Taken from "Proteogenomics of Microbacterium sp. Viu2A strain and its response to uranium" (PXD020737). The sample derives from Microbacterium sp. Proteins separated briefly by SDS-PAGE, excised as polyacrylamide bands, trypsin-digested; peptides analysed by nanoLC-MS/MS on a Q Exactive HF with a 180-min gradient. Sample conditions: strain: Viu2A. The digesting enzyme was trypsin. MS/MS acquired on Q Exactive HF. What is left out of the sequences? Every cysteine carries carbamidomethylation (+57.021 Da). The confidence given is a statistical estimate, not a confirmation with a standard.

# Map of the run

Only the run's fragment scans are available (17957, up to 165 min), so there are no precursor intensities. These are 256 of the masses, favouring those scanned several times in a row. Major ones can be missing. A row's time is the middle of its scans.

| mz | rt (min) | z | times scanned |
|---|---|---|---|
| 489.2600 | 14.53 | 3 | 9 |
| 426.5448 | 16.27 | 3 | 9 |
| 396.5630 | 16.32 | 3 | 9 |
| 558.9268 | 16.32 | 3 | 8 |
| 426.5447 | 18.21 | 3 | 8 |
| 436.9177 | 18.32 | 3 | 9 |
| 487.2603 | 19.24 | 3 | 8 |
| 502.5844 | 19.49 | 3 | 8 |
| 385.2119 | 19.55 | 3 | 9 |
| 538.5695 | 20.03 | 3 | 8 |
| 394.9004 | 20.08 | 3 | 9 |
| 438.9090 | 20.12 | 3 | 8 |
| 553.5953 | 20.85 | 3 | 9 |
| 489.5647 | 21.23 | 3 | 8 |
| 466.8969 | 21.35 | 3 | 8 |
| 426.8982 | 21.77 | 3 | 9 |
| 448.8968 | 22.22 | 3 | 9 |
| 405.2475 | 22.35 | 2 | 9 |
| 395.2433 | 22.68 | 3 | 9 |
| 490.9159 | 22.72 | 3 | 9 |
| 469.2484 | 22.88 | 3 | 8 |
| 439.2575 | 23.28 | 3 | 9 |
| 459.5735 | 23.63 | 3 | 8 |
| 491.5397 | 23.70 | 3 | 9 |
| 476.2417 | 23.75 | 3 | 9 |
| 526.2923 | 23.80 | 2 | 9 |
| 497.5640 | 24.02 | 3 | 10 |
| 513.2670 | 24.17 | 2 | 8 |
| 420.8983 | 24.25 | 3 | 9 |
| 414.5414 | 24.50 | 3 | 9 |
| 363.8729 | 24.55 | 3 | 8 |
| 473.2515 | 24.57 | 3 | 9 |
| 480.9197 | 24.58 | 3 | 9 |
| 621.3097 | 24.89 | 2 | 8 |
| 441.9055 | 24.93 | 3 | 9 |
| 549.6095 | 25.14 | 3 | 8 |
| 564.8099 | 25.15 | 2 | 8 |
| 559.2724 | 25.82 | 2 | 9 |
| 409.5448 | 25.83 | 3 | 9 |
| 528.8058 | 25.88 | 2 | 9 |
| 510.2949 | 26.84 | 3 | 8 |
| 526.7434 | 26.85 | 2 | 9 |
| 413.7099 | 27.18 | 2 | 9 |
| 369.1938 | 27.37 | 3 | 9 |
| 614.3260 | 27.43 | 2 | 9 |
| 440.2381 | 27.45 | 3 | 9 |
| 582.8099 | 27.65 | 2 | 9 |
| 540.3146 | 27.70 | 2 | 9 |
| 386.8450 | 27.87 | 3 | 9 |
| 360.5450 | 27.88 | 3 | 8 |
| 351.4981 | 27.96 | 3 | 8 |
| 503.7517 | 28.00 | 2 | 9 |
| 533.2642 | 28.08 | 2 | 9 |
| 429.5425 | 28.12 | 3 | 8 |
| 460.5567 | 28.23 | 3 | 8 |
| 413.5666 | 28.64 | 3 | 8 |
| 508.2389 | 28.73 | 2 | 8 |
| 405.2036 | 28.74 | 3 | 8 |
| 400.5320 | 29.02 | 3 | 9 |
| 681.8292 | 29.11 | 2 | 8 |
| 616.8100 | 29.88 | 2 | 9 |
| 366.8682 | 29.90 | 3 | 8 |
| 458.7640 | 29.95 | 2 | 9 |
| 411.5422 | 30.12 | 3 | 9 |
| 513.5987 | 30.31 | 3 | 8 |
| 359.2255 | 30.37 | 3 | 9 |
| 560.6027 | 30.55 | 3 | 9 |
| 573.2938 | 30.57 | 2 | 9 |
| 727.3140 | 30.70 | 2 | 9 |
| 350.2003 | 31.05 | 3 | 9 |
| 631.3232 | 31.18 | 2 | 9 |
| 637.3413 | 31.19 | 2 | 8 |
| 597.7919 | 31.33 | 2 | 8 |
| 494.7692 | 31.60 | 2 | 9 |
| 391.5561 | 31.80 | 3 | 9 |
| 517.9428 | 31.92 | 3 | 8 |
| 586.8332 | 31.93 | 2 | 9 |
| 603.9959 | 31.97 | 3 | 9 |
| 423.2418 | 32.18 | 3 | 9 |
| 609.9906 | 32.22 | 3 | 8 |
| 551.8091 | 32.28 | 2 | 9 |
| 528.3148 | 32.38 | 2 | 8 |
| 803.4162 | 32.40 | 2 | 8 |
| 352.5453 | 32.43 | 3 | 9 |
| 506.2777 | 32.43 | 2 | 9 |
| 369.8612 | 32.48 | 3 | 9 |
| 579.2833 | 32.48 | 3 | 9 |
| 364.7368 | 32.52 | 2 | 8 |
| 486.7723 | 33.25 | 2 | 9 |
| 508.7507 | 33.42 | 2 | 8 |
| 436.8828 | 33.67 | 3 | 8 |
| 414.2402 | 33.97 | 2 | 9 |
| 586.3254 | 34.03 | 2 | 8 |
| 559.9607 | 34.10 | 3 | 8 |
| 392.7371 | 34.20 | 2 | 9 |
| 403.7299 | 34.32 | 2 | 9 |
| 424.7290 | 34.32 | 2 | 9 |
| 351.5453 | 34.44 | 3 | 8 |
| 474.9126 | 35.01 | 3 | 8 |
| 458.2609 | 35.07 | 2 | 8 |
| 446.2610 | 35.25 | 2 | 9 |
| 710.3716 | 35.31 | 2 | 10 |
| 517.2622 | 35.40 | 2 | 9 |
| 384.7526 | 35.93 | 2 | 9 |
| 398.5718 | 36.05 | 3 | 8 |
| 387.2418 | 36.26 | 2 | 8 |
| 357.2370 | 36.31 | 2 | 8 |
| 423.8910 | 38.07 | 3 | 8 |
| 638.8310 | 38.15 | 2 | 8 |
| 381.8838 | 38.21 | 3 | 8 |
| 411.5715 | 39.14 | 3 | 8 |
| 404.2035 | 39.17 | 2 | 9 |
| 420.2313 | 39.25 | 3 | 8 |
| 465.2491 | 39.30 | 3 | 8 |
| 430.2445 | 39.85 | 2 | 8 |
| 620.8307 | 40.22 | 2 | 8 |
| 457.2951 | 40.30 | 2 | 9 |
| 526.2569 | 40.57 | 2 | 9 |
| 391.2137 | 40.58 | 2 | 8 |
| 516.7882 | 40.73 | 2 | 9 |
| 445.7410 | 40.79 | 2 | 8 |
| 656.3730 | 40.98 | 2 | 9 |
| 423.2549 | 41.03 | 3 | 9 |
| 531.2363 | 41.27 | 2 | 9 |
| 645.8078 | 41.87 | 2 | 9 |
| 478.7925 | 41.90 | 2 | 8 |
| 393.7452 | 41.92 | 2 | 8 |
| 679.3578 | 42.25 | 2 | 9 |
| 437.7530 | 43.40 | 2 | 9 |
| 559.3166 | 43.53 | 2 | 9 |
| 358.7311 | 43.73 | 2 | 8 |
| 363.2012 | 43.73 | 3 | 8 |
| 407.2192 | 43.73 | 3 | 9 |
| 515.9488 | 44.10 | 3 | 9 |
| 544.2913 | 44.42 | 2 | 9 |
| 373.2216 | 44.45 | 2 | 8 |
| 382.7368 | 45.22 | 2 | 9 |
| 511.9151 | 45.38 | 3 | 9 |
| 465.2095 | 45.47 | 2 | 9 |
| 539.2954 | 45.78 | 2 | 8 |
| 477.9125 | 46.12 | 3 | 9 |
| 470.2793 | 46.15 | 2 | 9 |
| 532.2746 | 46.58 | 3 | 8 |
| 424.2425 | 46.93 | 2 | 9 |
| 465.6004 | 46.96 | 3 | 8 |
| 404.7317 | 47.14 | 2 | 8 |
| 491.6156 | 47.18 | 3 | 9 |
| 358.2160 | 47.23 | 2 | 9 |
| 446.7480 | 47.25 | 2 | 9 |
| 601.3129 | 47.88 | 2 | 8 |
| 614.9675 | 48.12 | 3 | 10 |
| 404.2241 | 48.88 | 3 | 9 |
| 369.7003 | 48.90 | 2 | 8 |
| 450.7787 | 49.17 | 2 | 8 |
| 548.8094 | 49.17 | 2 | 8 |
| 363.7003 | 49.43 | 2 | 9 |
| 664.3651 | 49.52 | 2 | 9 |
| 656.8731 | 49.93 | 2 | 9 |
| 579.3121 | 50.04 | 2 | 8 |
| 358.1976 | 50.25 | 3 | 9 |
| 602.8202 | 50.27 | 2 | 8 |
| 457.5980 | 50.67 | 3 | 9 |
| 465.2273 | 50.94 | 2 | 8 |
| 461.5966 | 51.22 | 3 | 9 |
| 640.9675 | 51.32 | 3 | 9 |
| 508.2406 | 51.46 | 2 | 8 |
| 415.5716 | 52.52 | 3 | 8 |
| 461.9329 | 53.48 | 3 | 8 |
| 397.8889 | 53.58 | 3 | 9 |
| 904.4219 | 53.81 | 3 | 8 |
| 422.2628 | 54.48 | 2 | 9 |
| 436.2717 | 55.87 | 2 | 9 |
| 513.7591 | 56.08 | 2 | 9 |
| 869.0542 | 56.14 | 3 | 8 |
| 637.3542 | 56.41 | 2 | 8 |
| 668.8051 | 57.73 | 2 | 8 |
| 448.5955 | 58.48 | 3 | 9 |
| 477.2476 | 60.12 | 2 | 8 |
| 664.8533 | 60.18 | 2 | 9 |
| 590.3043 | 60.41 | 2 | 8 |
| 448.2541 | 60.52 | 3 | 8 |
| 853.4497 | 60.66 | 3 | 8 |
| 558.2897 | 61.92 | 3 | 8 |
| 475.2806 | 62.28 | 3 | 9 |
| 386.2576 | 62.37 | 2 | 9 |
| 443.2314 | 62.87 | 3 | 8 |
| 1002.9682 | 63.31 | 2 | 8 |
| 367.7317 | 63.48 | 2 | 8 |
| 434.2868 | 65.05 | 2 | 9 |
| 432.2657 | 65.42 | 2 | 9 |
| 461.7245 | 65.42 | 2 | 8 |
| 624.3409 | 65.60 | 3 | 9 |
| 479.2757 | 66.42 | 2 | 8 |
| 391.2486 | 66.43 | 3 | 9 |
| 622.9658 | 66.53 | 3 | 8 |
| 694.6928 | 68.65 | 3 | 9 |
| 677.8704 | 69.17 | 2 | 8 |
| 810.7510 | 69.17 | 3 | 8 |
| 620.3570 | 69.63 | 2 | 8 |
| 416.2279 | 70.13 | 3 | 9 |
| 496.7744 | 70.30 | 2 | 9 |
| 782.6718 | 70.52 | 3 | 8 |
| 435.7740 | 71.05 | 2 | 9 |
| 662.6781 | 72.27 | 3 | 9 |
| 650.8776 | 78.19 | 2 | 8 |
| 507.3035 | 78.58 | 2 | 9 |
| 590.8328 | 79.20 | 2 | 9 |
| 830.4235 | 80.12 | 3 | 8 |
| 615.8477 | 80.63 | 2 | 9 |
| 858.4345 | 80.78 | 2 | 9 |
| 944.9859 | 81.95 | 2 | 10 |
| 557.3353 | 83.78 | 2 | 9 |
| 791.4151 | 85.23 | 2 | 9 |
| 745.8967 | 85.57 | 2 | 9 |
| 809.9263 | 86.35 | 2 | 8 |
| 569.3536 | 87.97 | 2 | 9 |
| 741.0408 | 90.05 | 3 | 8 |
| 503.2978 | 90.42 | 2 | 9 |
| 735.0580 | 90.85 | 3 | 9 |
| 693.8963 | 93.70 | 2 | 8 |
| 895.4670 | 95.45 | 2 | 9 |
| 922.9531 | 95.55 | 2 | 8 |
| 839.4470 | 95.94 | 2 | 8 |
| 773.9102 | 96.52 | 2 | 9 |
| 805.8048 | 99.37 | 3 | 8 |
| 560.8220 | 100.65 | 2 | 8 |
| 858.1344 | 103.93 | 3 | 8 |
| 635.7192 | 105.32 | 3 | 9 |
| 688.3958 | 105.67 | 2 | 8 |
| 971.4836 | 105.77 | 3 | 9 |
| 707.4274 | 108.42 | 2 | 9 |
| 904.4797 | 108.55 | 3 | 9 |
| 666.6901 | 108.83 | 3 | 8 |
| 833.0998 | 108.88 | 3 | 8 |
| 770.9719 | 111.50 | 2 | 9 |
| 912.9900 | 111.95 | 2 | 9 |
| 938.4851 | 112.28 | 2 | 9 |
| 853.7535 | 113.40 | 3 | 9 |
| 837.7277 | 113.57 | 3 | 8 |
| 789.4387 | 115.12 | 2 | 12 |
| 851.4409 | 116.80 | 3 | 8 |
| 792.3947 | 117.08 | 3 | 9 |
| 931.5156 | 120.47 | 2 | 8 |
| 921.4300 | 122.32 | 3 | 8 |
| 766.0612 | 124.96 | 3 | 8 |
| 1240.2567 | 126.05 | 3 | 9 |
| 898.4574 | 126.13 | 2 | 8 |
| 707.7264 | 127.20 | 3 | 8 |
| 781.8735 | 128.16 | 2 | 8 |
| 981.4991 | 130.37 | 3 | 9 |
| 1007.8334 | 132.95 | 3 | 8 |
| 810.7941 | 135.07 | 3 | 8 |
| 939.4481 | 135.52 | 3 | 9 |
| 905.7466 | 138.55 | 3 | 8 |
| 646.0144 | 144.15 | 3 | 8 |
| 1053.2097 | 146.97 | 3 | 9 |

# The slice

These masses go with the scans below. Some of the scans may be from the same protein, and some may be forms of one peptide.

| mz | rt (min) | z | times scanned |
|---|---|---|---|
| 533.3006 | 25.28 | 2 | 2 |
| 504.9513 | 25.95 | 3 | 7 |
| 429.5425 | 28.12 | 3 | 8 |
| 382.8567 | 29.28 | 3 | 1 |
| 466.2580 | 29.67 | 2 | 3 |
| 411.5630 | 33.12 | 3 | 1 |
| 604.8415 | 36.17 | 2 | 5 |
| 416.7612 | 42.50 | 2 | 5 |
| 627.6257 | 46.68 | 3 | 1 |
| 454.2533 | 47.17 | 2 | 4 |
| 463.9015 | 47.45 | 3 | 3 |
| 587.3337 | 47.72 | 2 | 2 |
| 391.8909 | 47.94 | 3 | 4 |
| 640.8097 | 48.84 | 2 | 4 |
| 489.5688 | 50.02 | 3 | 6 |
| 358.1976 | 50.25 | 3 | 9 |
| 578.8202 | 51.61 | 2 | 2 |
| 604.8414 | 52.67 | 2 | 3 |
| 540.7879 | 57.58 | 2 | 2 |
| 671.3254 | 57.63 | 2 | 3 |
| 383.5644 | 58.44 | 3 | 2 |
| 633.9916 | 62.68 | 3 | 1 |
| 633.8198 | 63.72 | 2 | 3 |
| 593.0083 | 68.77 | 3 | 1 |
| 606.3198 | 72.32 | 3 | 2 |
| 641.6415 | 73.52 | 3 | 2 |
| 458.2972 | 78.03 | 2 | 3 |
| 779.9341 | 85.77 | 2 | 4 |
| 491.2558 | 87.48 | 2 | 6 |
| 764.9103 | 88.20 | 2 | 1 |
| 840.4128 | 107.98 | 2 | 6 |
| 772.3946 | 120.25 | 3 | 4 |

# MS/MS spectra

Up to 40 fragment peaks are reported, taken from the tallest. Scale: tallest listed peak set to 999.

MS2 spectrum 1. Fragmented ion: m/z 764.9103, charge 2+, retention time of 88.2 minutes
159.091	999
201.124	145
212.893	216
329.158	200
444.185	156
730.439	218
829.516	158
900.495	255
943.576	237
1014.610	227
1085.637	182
Peaks accounted for: 159.091 immonium W, 201.124 y2-NH3, 444.185 b4, 730.439 y8, 829.516 y9, 943.576 y10, 1014.610 y11, 1085.637 y12
Peptide: ADAWAANVTGVAALAK [90%]
From: Bifunctional dTDP-4-dehydrorhamnose 3,5-epimerase family protein/NAD(P)-dependent oxidoreductase (NMQ05_11505, A0ACD4B2H5, Microbacterium maritypicum)

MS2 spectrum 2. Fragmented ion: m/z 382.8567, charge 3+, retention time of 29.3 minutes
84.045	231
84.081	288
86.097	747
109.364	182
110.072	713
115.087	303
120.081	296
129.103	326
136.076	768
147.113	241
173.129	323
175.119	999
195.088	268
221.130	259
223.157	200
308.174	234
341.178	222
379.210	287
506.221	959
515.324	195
Peaks accounted for: 84.045 immonium E-H2O, 86.097 immonium L/I, 110.072 immonium H, 136.076 immonium Y, 175.119 y1, 195.088 b2, 308.174 b3, 379.210 b4, 506.221 y4
Peptide: HGLAYVSEDR [99%]
From: Sugar ABC transporter ATP-binding protein (gguA, A0ACD4BAS7, Microbacterium maritypicum)

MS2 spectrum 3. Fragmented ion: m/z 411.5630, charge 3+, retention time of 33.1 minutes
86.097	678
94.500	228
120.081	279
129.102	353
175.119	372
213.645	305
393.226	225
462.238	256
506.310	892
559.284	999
Peaks accounted for: 86.097 immonium L/I, 175.119 y1, 462.238 y4, 506.310 b5, 559.284 y5
Peptide: HILAAPAPATDR [90%]
From: Cytochrome b/b6 domain-containing protein (PWF71_15080, A0AAJ5VAD1, Microbacterium maritypicum)

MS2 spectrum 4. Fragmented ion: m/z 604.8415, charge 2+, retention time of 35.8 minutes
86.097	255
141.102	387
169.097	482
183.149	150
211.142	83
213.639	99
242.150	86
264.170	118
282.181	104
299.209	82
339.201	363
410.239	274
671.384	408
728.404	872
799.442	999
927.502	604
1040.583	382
Peaks accounted for: 86.097 immonium L/I, 141.102 a2, 169.097 b2, 242.150 internal LQ, 264.170 b3-H2O, 282.181 b3, 339.201 internal PLQ, 410.239 b4, 671.384 y7, 728.404 y8, 799.442 y9, 927.502 y10, 1040.583 y11
Peptide: APLQAGPATGAVR [90%]
From: Histidine ammonia-lyase (hutH, A0AAD3ZXZ2, Microbacterium maritypicum)

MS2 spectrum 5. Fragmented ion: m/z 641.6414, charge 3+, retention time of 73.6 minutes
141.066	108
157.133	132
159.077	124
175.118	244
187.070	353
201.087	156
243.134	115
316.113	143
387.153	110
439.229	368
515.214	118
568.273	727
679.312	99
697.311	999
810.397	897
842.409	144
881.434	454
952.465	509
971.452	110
Peaks accounted for: 159.077 a2, 175.118 y1, 187.070 b2, 201.087 internal EA, 243.134 internal LE, 316.113 b3, 387.153 b4, 439.229 y3, 515.214 b5, 568.273 y4, 679.312 y5-H2O, 697.311 y5, 810.397 y6, 842.409 b8, 881.434 y7, 952.465 y8, 971.452 b9
Peptide: ADEAQKQAEAALEEYTR [99%]
From: F0F1 ATP synthase subunit B (NMQ05_10740, A0ACD4B1V9, Microbacterium maritypicum)

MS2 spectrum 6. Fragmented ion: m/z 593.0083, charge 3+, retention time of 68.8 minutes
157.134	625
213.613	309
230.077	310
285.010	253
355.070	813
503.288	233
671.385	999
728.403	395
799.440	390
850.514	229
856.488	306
Compared with scan 4, the neutral mass is about 568.33 Da heavier. Shared peaks include scan 4's y7, y8 and y9. Shifted by that mass: scan 4's b3 to 850.514 (b8 here).
Peaks accounted for: 157.134 a2, 503.288 y5, 671.385 y7, 728.403 y8, 799.440 y9, 850.514 b8
Peptide: ALDLRAPLQAGPATGAVR [90%]
From: Histidine ammonia-lyase (hutH, A0AAD3ZXZ2, Microbacterium maritypicum)

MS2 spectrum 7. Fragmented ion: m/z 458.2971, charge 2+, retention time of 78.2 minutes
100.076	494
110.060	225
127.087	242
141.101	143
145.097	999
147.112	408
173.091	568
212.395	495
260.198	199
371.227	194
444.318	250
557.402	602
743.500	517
Peaks accounted for: 145.097 a2, 147.112 y1, 173.091 b2, 260.198 y2, 371.227 internal SVLA, 444.318 y4, 557.402 y5, 743.500 y7
Peptide: ATSVLALIK [99%]
From: UDP-glucose 4-epimerase (galE, A0AAJ5SHB1, Microbacterium maritypicum)

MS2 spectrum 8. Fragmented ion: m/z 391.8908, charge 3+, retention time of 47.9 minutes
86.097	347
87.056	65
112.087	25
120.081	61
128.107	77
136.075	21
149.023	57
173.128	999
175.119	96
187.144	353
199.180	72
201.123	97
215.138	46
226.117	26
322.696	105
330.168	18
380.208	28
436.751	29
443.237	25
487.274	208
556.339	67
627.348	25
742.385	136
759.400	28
Peaks accounted for: 86.097 immonium L/I, 112.087 immonium R-NH3, 173.128 a2, 175.119 y1, 187.144 internal IT-CO, 201.123 b2, 215.138 internal IT, 322.696 y5++, 330.168 internal TID, 380.208 y6++, 436.751 y7++, 443.237 y3-NH3, 487.274 y8++, 742.385 y6-NH3
Peptide: SITIDAIRER [99%]
From: Catalase (NMQ05_17620, A0ACD4B5A3, Microbacterium maritypicum)

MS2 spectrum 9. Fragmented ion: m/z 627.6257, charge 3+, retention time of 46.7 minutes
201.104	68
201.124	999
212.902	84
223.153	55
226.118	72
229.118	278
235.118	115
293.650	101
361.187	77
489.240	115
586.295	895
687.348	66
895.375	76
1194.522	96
Peaks accounted for: 201.124 a2, 226.118 internal PQ, 229.118 b2, 235.118 internal PH, 293.650 y5++, 361.187 y3, 489.240 y4, 586.295 y5, 687.348 y6, 1194.522 b11
Peptide: DIAPHLTTDDDTPQGER [90%]
From: Glycerol-3-phosphate dehydrogenase [NAD(P)+] (gpsA, A0AAJ5SL08, Microbacterium maritypicum)

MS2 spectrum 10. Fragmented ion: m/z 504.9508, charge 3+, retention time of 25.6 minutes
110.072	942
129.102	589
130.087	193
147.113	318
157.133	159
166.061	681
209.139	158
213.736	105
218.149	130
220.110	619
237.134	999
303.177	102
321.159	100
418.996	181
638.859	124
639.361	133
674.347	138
Peaks accounted for: 110.072 immonium H, 129.102 y1-H2O, 130.087 y1-NH3, 147.113 y1, 209.139 a2, 218.149 y2, 237.134 b2, 638.859 y12++, 639.361 y12++ M+1, 674.347 y7
Peptide: VHHLRPVPGSNTAK [90%]
From: 50S ribosomal protein L15 (rplO, A0ACD4B4E9, Microbacterium maritypicum)

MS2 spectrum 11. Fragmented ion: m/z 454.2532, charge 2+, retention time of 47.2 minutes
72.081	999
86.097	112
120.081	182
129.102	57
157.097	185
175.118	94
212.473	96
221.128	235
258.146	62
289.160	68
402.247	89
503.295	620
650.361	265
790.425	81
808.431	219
Peaks accounted for: 72.081 immonium V, 86.097 immonium L/I, 120.081 immonium F, 129.102 a2, 157.097 b2, 175.118 y1, 258.146 b3, 289.160 y2, 402.247 y3, 503.295 y4, 650.361 y5, 790.425 y7-H2O, 808.431 y7
Peptide: VGTFTLNR [99%]
From: Catalase (NMQ05_17620, A0ACD4B5A3, Microbacterium maritypicum)

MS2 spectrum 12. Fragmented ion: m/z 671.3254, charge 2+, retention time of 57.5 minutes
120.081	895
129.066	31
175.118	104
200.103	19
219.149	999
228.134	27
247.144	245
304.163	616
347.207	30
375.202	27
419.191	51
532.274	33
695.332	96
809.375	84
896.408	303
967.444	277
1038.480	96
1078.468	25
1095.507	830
Peaks accounted for: 120.081 immonium F, 129.066 internal GA, 175.118 y1, 200.103 internal GAA, 219.149 a2, 228.134 internal VGA, 247.144 b2, 304.163 b3, 347.207 a4, 375.202 b4, 419.191 y3, 532.274 y4, 695.332 y5, 809.375 y6, 896.408 y7, 967.444 y8, 1038.480 b10, 1078.468 y10-NH3, 1095.507 y10
Peptide: FVGAASNYIDER [99%]
From: Cytochrome bc1 complex cytochrome b subunit (F6W70_10200, A0AAD3X5L8, Microbacterium maritypicum)

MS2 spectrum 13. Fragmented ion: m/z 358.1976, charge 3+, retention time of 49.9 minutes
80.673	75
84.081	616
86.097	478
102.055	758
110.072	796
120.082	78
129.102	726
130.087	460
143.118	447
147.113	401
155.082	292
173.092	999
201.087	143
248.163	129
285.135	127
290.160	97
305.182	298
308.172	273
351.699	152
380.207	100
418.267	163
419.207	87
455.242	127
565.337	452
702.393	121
Peaks accounted for: 84.081 immonium K-NH3, 86.097 immonium L/I, 102.055 immonium E, 110.072 immonium H, 120.082 immonium F, 129.102 y1-H2O, 130.087 y1-NH3, 147.113 y1, 173.092 a2, 201.087 b2, 248.163 y2, 285.135 internal HF, 305.182 y3, 308.172 internal GLH, 351.699 y6++, 418.267 y4, 455.242 internal GLHF, 565.337 y5, 702.393 y6
Peptide: AEGLHFLGTK [99%]
From: Glycine betaine ABC transporter substrate-binding protein (F6W70_16165, A0AAD3WZC9, Microbacterium maritypicum)

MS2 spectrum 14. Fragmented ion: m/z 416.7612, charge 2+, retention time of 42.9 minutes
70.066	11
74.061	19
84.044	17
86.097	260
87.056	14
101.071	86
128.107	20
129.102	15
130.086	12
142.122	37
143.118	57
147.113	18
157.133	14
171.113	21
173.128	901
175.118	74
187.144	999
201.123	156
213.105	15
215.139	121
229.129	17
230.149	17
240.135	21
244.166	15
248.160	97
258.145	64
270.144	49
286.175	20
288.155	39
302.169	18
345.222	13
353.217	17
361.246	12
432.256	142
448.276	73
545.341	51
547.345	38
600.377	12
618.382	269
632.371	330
Peaks accounted for: 74.061 a1, 86.097 immonium L/I, 129.102 y1-H2O, 130.086 y1-NH3, 143.118 internal AV-CO, 147.113 y1, 171.113 internal AV, 173.128 internal SL-CO, 187.144 a2, 201.123 internal SL, 215.139 b2, 230.149 y2-H2O, 240.135 internal AVS-H2O, 248.160 y2, 258.145 internal AVS, 286.175 b3, 302.169 internal SLT, 361.246 y3, 448.276 y4, 547.345 y5, 600.377 y6-H2O, 618.382 y6
Peptide: TIAVSLTK [99%]
From: Fumarate hydratase class II (fumC, A0AAD3X3T4, Microbacterium maritypicum)

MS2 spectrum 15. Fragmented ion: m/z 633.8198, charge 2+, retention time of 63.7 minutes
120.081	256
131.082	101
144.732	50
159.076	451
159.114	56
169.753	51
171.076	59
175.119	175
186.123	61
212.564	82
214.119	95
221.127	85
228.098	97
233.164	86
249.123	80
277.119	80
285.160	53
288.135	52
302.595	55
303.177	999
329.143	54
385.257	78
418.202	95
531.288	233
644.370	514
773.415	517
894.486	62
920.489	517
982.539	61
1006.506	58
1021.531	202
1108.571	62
Peaks accounted for: 120.081 immonium F, 131.082 a2, 159.076 b2, 175.119 y1, 221.127 internal TF-CO, 228.098 b3-H2O, 249.123 internal TF, 277.119 internal FE, 303.177 y2, 329.143 b4-H2O, 418.202 y3, 531.288 y4, 644.370 y5, 773.415 y6, 920.489 y7, 1021.531 y8, 1108.571 y9
Peptide: TGSTFEIIDQR [99%]
From: FHA domain-containing protein (NMQ05_07060, A0ACD4B9E2, Microbacterium maritypicum)

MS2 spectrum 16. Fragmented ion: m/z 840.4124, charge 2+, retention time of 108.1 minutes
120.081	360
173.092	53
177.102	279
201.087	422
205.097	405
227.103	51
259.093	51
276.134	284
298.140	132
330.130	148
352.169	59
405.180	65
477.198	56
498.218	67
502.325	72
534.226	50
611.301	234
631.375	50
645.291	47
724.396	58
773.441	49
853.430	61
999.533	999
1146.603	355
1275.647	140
Peaks accounted for: 120.081 immonium F, 173.092 internal AE-CO, 177.102 a2, 201.087 internal AE, 205.097 b2, 227.103 internal PE, 259.093 internal EE, 276.134 b3, 298.140 internal PEA, 330.130 internal AEE, 405.180 b4, 477.198 internal FAEE, 498.218 internal PEAAE, 502.325 y4, 534.226 b5, 611.301 internal PEAAEL, 631.375 y5, 773.441 y7, 999.533 y9, 1146.603 y10, 1275.647 y11
Peptide: GFAEEFPEAAELIEK [99%]
From: Glycine betaine ABC transporter substrate-binding protein (F6W70_16165, A0AAD3WZC9, Microbacterium maritypicum)

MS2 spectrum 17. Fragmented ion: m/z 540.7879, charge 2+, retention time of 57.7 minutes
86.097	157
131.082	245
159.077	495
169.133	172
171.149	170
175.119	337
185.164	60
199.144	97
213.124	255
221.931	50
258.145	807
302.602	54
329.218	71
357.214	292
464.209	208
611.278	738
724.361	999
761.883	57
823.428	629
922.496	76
Peaks accounted for: 86.097 immonium L/I, 131.082 a2, 159.077 b2, 171.149 internal VV-CO, 175.119 y1, 199.144 internal VV, 258.145 b3, 329.218 a4, 357.214 b4, 464.209 y4, 611.278 y5, 724.361 y6, 823.428 y7, 922.496 y8
Peptide: SAVVIFSSDR [99%]
From: F0F1 ATP synthase subunit gamma (NMQ05_10725, A0ACD4B256, Microbacterium maritypicum)

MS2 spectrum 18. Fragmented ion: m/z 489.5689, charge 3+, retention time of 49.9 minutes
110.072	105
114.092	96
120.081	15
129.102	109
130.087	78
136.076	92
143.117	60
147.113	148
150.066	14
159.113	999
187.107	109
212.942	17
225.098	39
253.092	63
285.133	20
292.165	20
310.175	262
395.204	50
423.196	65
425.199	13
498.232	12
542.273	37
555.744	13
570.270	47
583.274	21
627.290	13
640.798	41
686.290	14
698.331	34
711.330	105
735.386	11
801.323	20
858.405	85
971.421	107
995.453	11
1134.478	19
Peaks accounted for: 110.072 immonium H, 120.081 immonium F, 129.102 y1-H2O, 130.087 y1-NH3, 136.076 immonium Y, 147.113 y1, 159.113 a2, 187.107 b2, 225.098 internal DH-CO, 253.092 internal DH, 285.133 internal HF, 292.165 y2-H2O, 310.175 y2, 423.196 internal GIDH, 425.199 y3, 498.232 y9++, 555.744 y10++, 583.274 y5, 640.798 y12++, 711.330 y7, 858.405 y8, 995.453 y9
Peptide: SVGIDHFGASADYK [99%]
From: Transketolase (F6W70_09390, A0AAD4A0F8, Microbacterium maritypicum)

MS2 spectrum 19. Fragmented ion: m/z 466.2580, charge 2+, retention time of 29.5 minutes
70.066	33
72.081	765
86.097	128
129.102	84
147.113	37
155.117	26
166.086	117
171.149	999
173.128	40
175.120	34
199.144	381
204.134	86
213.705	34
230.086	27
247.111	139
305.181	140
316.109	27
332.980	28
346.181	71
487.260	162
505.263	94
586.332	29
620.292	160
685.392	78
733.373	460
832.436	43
Peaks accounted for: 72.081 immonium V, 86.097 immonium L/I, 129.102 y1-H2O, 147.113 y1, 171.149 a2, 199.144 b2, 204.134 y2, 305.181 y3, 505.263 y5, 620.292 y6, 733.373 y7, 832.436 y8
Peptide: VVLDEATGK [99%]
From: Paraslipin (F6W70_08185, A0A4Y4B724, Microbacterium maritypicum)

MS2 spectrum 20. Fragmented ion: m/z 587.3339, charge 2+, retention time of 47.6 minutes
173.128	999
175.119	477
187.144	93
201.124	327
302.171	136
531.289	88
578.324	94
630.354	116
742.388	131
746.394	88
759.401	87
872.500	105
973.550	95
Peaks accounted for: 173.128 a2, 175.119 y1, 201.124 b2, 302.171 b3, 578.324 prec-H2O++, 742.388 y6-NH3, 759.401 y6, 872.500 y7, 973.550 y8
Peptide: SITIDAIRER [90%]
From: Catalase (NMQ05_17620, A0ACD4B5A3, Microbacterium maritypicum)

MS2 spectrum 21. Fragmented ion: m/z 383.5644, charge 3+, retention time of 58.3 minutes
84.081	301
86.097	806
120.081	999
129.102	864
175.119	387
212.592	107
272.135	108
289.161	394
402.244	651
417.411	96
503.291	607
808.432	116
Relative to scan 11, this peptide measures about 241.18 Da heavier. Shared peaks include that scan's y1, y2, y3, y4 and y7.
Peaks accounted for: 84.081 immonium K-NH3, 86.097 immonium L/I, 120.081 immonium F, 175.119 y1, 272.135 y2-NH3, 289.161 y2, 402.244 y3, 503.291 y4, 808.432 y7
Peptide: IKVGTFTLNR [98%]
From: Catalase (NMQ05_17620, A0ACD4B5A3, Microbacterium maritypicum)

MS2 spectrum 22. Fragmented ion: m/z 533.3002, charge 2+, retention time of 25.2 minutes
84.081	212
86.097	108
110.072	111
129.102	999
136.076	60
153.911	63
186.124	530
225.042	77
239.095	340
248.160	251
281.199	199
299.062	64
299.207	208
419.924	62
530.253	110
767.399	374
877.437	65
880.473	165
Peaks accounted for: 84.081 immonium K-NH3, 86.097 immonium L/I, 129.102 y1-H2O, 136.076 immonium Y, 186.124 b2, 248.160 y2, 281.199 b3-H2O, 299.207 b3, 767.399 y7, 880.473 y8
Peptide: GKIGAYVETK [90%]
From: Bifunctional protein GlmU (glmU, A0AAD3ZY69, Microbacterium maritypicum)

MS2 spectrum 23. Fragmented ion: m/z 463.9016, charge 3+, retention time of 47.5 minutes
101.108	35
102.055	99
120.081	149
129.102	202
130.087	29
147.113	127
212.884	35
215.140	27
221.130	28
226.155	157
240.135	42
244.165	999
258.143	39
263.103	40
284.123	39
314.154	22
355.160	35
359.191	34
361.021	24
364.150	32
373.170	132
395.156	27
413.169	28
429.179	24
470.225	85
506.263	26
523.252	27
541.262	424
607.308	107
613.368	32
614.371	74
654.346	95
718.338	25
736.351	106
Peaks accounted for: 101.108 a1, 102.055 immonium E, 120.081 immonium F, 129.102 y1-H2O, 130.087 y1-NH3, 147.113 y1, 226.155 y2-H2O, 240.135 b2-H2O, 244.165 y2, 258.143 b2, 263.103 internal FD, 284.123 internal DPA, 355.160 b3-H2O, 359.191 y3, 364.150 internal TFD, 373.170 b3, 413.169 internal EDPA, 470.225 b4, 506.263 y4, 523.252 b5-H2O, 541.262 b5, 607.308 y5, 654.346 b6, 718.338 y6-H2O, 736.351 y6
Peptide: KEDPALETFDPK [99%]
From: Xylose transport system permease protein XylH (MLI01_25330, A0A4Y4B780, Microbacterium maritypicum)

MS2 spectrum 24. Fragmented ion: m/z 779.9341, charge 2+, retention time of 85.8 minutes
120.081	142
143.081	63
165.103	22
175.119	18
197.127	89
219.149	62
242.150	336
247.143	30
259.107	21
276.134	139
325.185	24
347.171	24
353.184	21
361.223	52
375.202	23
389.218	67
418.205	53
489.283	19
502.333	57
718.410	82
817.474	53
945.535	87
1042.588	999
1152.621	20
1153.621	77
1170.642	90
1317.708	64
Peaks accounted for: 120.081 immonium F, 143.081 b2, 175.119 y1, 219.149 internal VF-CO, 242.150 b3, 247.143 internal VF, 276.134 internal FQ, 325.185 internal PGAV, 361.223 a4, 375.202 internal VFQ, 389.218 b4, 502.333 y4, 718.410 y6, 817.474 y7, 945.535 y9, 1042.588 y10, 1153.621 y11-NH3, 1170.642 y11, 1317.708 y12
Peptide: AAVFQPGAVSETLIR [99%]
From: Catalase (NMQ05_17620, A0ACD4B5A3, Microbacterium maritypicum)

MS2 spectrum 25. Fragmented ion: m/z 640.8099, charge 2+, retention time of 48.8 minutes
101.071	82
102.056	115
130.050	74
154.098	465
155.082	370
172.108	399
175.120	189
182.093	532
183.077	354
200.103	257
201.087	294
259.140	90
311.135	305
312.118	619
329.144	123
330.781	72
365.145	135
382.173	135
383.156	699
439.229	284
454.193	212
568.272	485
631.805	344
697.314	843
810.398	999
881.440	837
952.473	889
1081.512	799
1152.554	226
Relative to scan 5, this peptide measures about 642.30 Da lighter. Recurring here: that scan's y1, y3, y4, y5, y6, y7 and y8.
Peaks accounted for: 101.071 a1, 102.056 immonium E, 172.108 a2, 175.120 y1, 182.093 b2-H2O, 183.077 b2-NH3, 200.103 b2, 201.087 internal AE, 259.140 y2-NH3, 311.135 b3-H2O, 312.118 b3-NH3, 329.144 b3, 382.173 b4-H2O, 383.156 b4-NH3, 439.229 y3, 454.193 b5-NH3, 568.272 y4, 631.805 prec-H2O++, 697.314 y5, 810.398 y6, 881.440 y7, 952.473 y8, 1081.512 y9, 1152.554 y10
Peptide: QAEAALEEYTR [99%]
From: F0F1 ATP synthase subunit B (NMQ05_10740, A0ACD4B1V9, Microbacterium maritypicum)

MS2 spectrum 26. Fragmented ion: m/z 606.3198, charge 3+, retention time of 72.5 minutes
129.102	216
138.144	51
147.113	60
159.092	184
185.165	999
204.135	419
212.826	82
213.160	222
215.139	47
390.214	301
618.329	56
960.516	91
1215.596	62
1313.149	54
Peaks accounted for: 129.102 y1-H2O, 147.113 y1, 159.092 immonium W, 185.165 a2, 204.135 y2, 213.160 b2, 215.139 internal IT, 390.214 y3, 618.329 y5, 960.516 y8
Peptide: VITNDGGSIDKVDIWGK [90%]
From: 30S ribosomal protein S6 (rpsF, A0ACD4B662, Microbacterium maritypicum)

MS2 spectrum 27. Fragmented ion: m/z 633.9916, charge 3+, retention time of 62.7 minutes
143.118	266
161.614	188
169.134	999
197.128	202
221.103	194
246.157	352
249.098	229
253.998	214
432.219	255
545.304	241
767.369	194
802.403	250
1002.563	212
Peaks accounted for: 143.118 a2, 169.134 internal PV-CO, 197.128 internal PV, 246.157 y2, 432.219 y4, 545.304 y5, 767.369 y13++, 802.403 y7
Peptide: VAPVMTRDEVEQLGEAR [90%]
From: GntR family transcriptional regulator (PWF71_02420, A0AAJ6AP43, Microbacterium maritypicum)

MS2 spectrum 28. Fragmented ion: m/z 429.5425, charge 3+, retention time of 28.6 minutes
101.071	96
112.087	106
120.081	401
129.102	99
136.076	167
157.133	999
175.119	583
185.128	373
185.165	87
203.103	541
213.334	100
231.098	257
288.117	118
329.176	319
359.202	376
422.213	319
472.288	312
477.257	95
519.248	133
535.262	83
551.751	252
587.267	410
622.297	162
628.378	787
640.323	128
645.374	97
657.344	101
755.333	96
Peaks accounted for: 112.087 immonium R-NH3, 136.076 immonium Y, 157.133 a2, 175.119 y1, 185.128 b2, 329.176 b4, 422.213 y6++, 477.257 y3-NH3, 551.751 y9++, 587.267 y10++, 640.323 y4-NH3, 657.344 y4, 755.333 y5-NH3
Peptide: LAGSDADYYRR [99%]
From: Catalase (NMQ05_17620, A0ACD4B5A3, Microbacterium maritypicum)

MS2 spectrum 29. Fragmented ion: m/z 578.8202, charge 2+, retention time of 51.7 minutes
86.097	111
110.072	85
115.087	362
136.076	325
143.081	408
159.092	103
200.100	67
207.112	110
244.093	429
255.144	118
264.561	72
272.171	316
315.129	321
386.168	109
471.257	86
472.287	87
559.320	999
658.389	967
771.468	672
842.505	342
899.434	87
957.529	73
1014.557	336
Peaks accounted for: 86.097 immonium L/I, 115.087 a2, 143.081 b2, 200.100 b3, 244.093 internal AGD, 255.144 y2-NH3, 272.171 y2, 315.129 b4, 386.168 b5, 472.287 y4, 559.320 y5, 658.389 y6, 771.468 y7, 842.505 y8, 957.529 y9, 1014.557 y10
Peptide: AAGDALVSTVPR [99%]
From: Bifunctional dTDP-4-dehydrorhamnose 3,5-epimerase family protein/NAD(P)-dependent oxidoreductase (NMQ05_11505, A0ACD4B2H5, Microbacterium maritypicum)

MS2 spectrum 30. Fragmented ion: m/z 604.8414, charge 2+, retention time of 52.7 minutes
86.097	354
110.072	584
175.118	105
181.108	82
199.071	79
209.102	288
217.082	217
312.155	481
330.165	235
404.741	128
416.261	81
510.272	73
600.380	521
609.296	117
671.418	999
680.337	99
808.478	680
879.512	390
Peaks accounted for: 86.097 immonium L/I, 110.072 immonium H, 175.118 y1, 181.108 internal AH-CO, 199.071 b2-H2O, 209.102 internal AH, 217.082 b2, 312.155 b3-H2O, 330.165 b3, 404.741 y8++, 416.261 y4, 600.380 y6, 609.296 b6, 671.418 y7, 680.337 b7, 808.478 y8, 879.512 y9
Peptide: DTLAHAALIAGR [99%]
From: a variant or close relative of Histidine ammonia-lyase (hutH, A0AAD3ZXZ2, Microbacterium maritypicum)

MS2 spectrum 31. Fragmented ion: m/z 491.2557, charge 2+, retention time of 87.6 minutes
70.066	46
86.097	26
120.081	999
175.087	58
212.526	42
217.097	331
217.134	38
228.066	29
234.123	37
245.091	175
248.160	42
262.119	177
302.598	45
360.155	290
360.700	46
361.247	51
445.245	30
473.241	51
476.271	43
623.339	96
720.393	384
Peaks accounted for: 70.066 immonium P, 86.097 immonium L/I, 120.081 immonium F, 234.123 a2, 245.091 b2-NH3, 248.160 y2, 262.119 b2, 360.155 internal PFD, 360.700 y6++, 361.247 y3, 473.241 internal PFDL, 476.271 y4, 623.339 y5, 720.393 y6
Peptide: FNPFDLTK [99%]
From: Catalase (NMQ05_17620, A0ACD4B5A3, Microbacterium maritypicum)

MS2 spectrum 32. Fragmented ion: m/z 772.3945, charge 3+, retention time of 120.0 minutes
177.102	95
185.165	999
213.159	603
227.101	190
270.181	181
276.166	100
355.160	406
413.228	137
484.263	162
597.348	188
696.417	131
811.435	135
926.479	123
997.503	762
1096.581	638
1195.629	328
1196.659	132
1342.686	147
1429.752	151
Peaks accounted for: 185.165 a2, 213.159 b2, 227.101 internal PE, 270.181 b3, 276.166 y2, 355.160 internal PEQ, 413.228 y3, 484.263 y4, 597.348 y5, 696.417 y6, 811.435 y7, 926.479 y8, 997.503 y9, 1096.581 y10, 1195.629 y11, 1342.686 y12, 1429.752 y13
Peptide: VLGFDPEQSFVVADDVIAHTR [99%]
From: Transketolase (F6W70_09390, A0AAD4A0F8, Microbacterium maritypicum)

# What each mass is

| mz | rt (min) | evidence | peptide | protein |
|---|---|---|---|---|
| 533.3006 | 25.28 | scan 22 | GKIGAYVETK | glmU |
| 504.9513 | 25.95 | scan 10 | VHHLRPVPGSNTAK | rplO |
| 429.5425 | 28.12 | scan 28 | LAGSDADYYRR | Catalase (A0ACD4B5A3) |
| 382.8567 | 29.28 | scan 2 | HGLAYVSEDR | gguA |
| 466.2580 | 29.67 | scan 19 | VVLDEATGK | Paraslipin (A0A4Y4B724) |
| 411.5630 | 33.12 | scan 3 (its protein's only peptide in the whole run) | HILAAPAPATDR | Cytochrome b/b6 domain-containing protein (A0AAJ5VAD1) (rests on one peptide) |
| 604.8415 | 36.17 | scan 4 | APLQAGPATGAVR | hutH |
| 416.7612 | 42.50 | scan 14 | TIAVSLTK | fumC |
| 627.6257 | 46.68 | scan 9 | DIAPHLTTDDDTPQGER | gpsA |
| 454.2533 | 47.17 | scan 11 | VGTFTLNR | Catalase (A0ACD4B5A3) |
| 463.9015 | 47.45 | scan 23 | KEDPALETFDPK | Xylose transport system permease protein XylH (A0A4Y4B780) |
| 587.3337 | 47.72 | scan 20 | SITIDAIRER | Catalase (A0ACD4B5A3) |
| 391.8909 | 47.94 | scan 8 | SITIDAIRER | Catalase (A0ACD4B5A3) |
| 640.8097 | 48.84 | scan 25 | QAEAALEEYTR | F0F1 ATP synthase subunit B (A0ACD4B1V9) |
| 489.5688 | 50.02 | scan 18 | SVGIDHFGASADYK | Transketolase (A0AAD4A0F8) |
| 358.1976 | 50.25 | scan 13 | AEGLHFLGTK | Glycine betaine ABC transporter substrate-binding protein (A0AAD3WZC9) |
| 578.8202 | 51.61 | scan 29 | AAGDALVSTVPR | Bifunctional dTDP-4-dehydrorhamnose 3,5-epimerase family protein/NAD(P)-dependent oxidoreductase (A0ACD4B2H5) |
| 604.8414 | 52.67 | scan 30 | DTLAHAALIAGR | a variant or close relative of hutH |
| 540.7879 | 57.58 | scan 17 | SAVVIFSSDR | F0F1 ATP synthase subunit gamma (A0ACD4B256) |
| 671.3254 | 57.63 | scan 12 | FVGAASNYIDER | Cytochrome bc1 complex cytochrome b subunit (A0AAD3X5L8) |
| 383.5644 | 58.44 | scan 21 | IKVGTFTLNR | Catalase (A0ACD4B5A3) |
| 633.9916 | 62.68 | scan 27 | VAPVMTRDEVEQLGEAR | GntR family transcriptional regulator (A0AAJ6AP43) |
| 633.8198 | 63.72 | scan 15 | TGSTFEIIDQR | FHA domain-containing protein (A0ACD4B9E2) |
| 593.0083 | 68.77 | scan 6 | ALDLRAPLQAGPATGAVR | hutH |
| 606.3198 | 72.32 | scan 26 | VITNDGGSIDKVDIWGK | rpsF |
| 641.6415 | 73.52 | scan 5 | ADEAQKQAEAALEEYTR | F0F1 ATP synthase subunit B (A0ACD4B1V9) |
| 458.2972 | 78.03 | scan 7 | ATSVLALIK | galE |
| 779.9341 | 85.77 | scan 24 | AAVFQPGAVSETLIR | Catalase (A0ACD4B5A3) |
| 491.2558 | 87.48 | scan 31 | FNPFDLTK | Catalase (A0ACD4B5A3) |
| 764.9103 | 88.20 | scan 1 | ADAWAANVTGVAALAK | Bifunctional dTDP-4-dehydrorhamnose 3,5-epimerase family protein/NAD(P)-dependent oxidoreductase (A0ACD4B2H5) |
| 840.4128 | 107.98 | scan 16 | GFAEEFPEAAELIEK | Glycine betaine ABC transporter substrate-binding protein (A0AAD3WZC9) |
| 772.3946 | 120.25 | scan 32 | VLGFDPEQSFVVADDVIAHTR | Transketolase (A0AAD4A0F8) |

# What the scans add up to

- Scans 1 and 29: 2 peptides of Bifunctional dTDP-4-dehydrorhamnose 3,5-epimerase family protein/NAD(P)-dependent oxidoreductase (NMQ05_11505, A0ACD4B2H5, Microbacterium maritypicum). These scans cover residues 258-273 and 316-327 of its 469 residues.
- Scans 4, 6 and 30: 3 peptides of Histidine ammonia-lyase (hutH, A0AAD3ZXZ2, Microbacterium maritypicum) or of its close relatives.
- Scans 5 and 25: 2 peptides of F0F1 ATP synthase subunit B (NMQ05_10740, A0ACD4B1V9, Microbacterium maritypicum). These scans cover residues 66-82 of its 184 residues.
- Scans 8, 11, 20, 21, 24, 28 and 31: 6 peptides of Catalase (NMQ05_17620, A0ACD4B5A3, Microbacterium maritypicum). These scans cover residues 76-90, 231-241, 272-279, 289-298 and 454-463 of its 483 residues.
- Scans 13 and 16: 2 peptides of Glycine betaine ABC transporter substrate-binding protein (F6W70_16165, A0AAD3WZC9, Microbacterium maritypicum). These scans cover residues 232-256 of its 301 residues.
- Scans 18 and 32: 2 peptides of Transketolase (F6W70_09390, A0AAD4A0F8, Microbacterium maritypicum). These scans cover residues 291-311 and 660-673 of its 703 residues.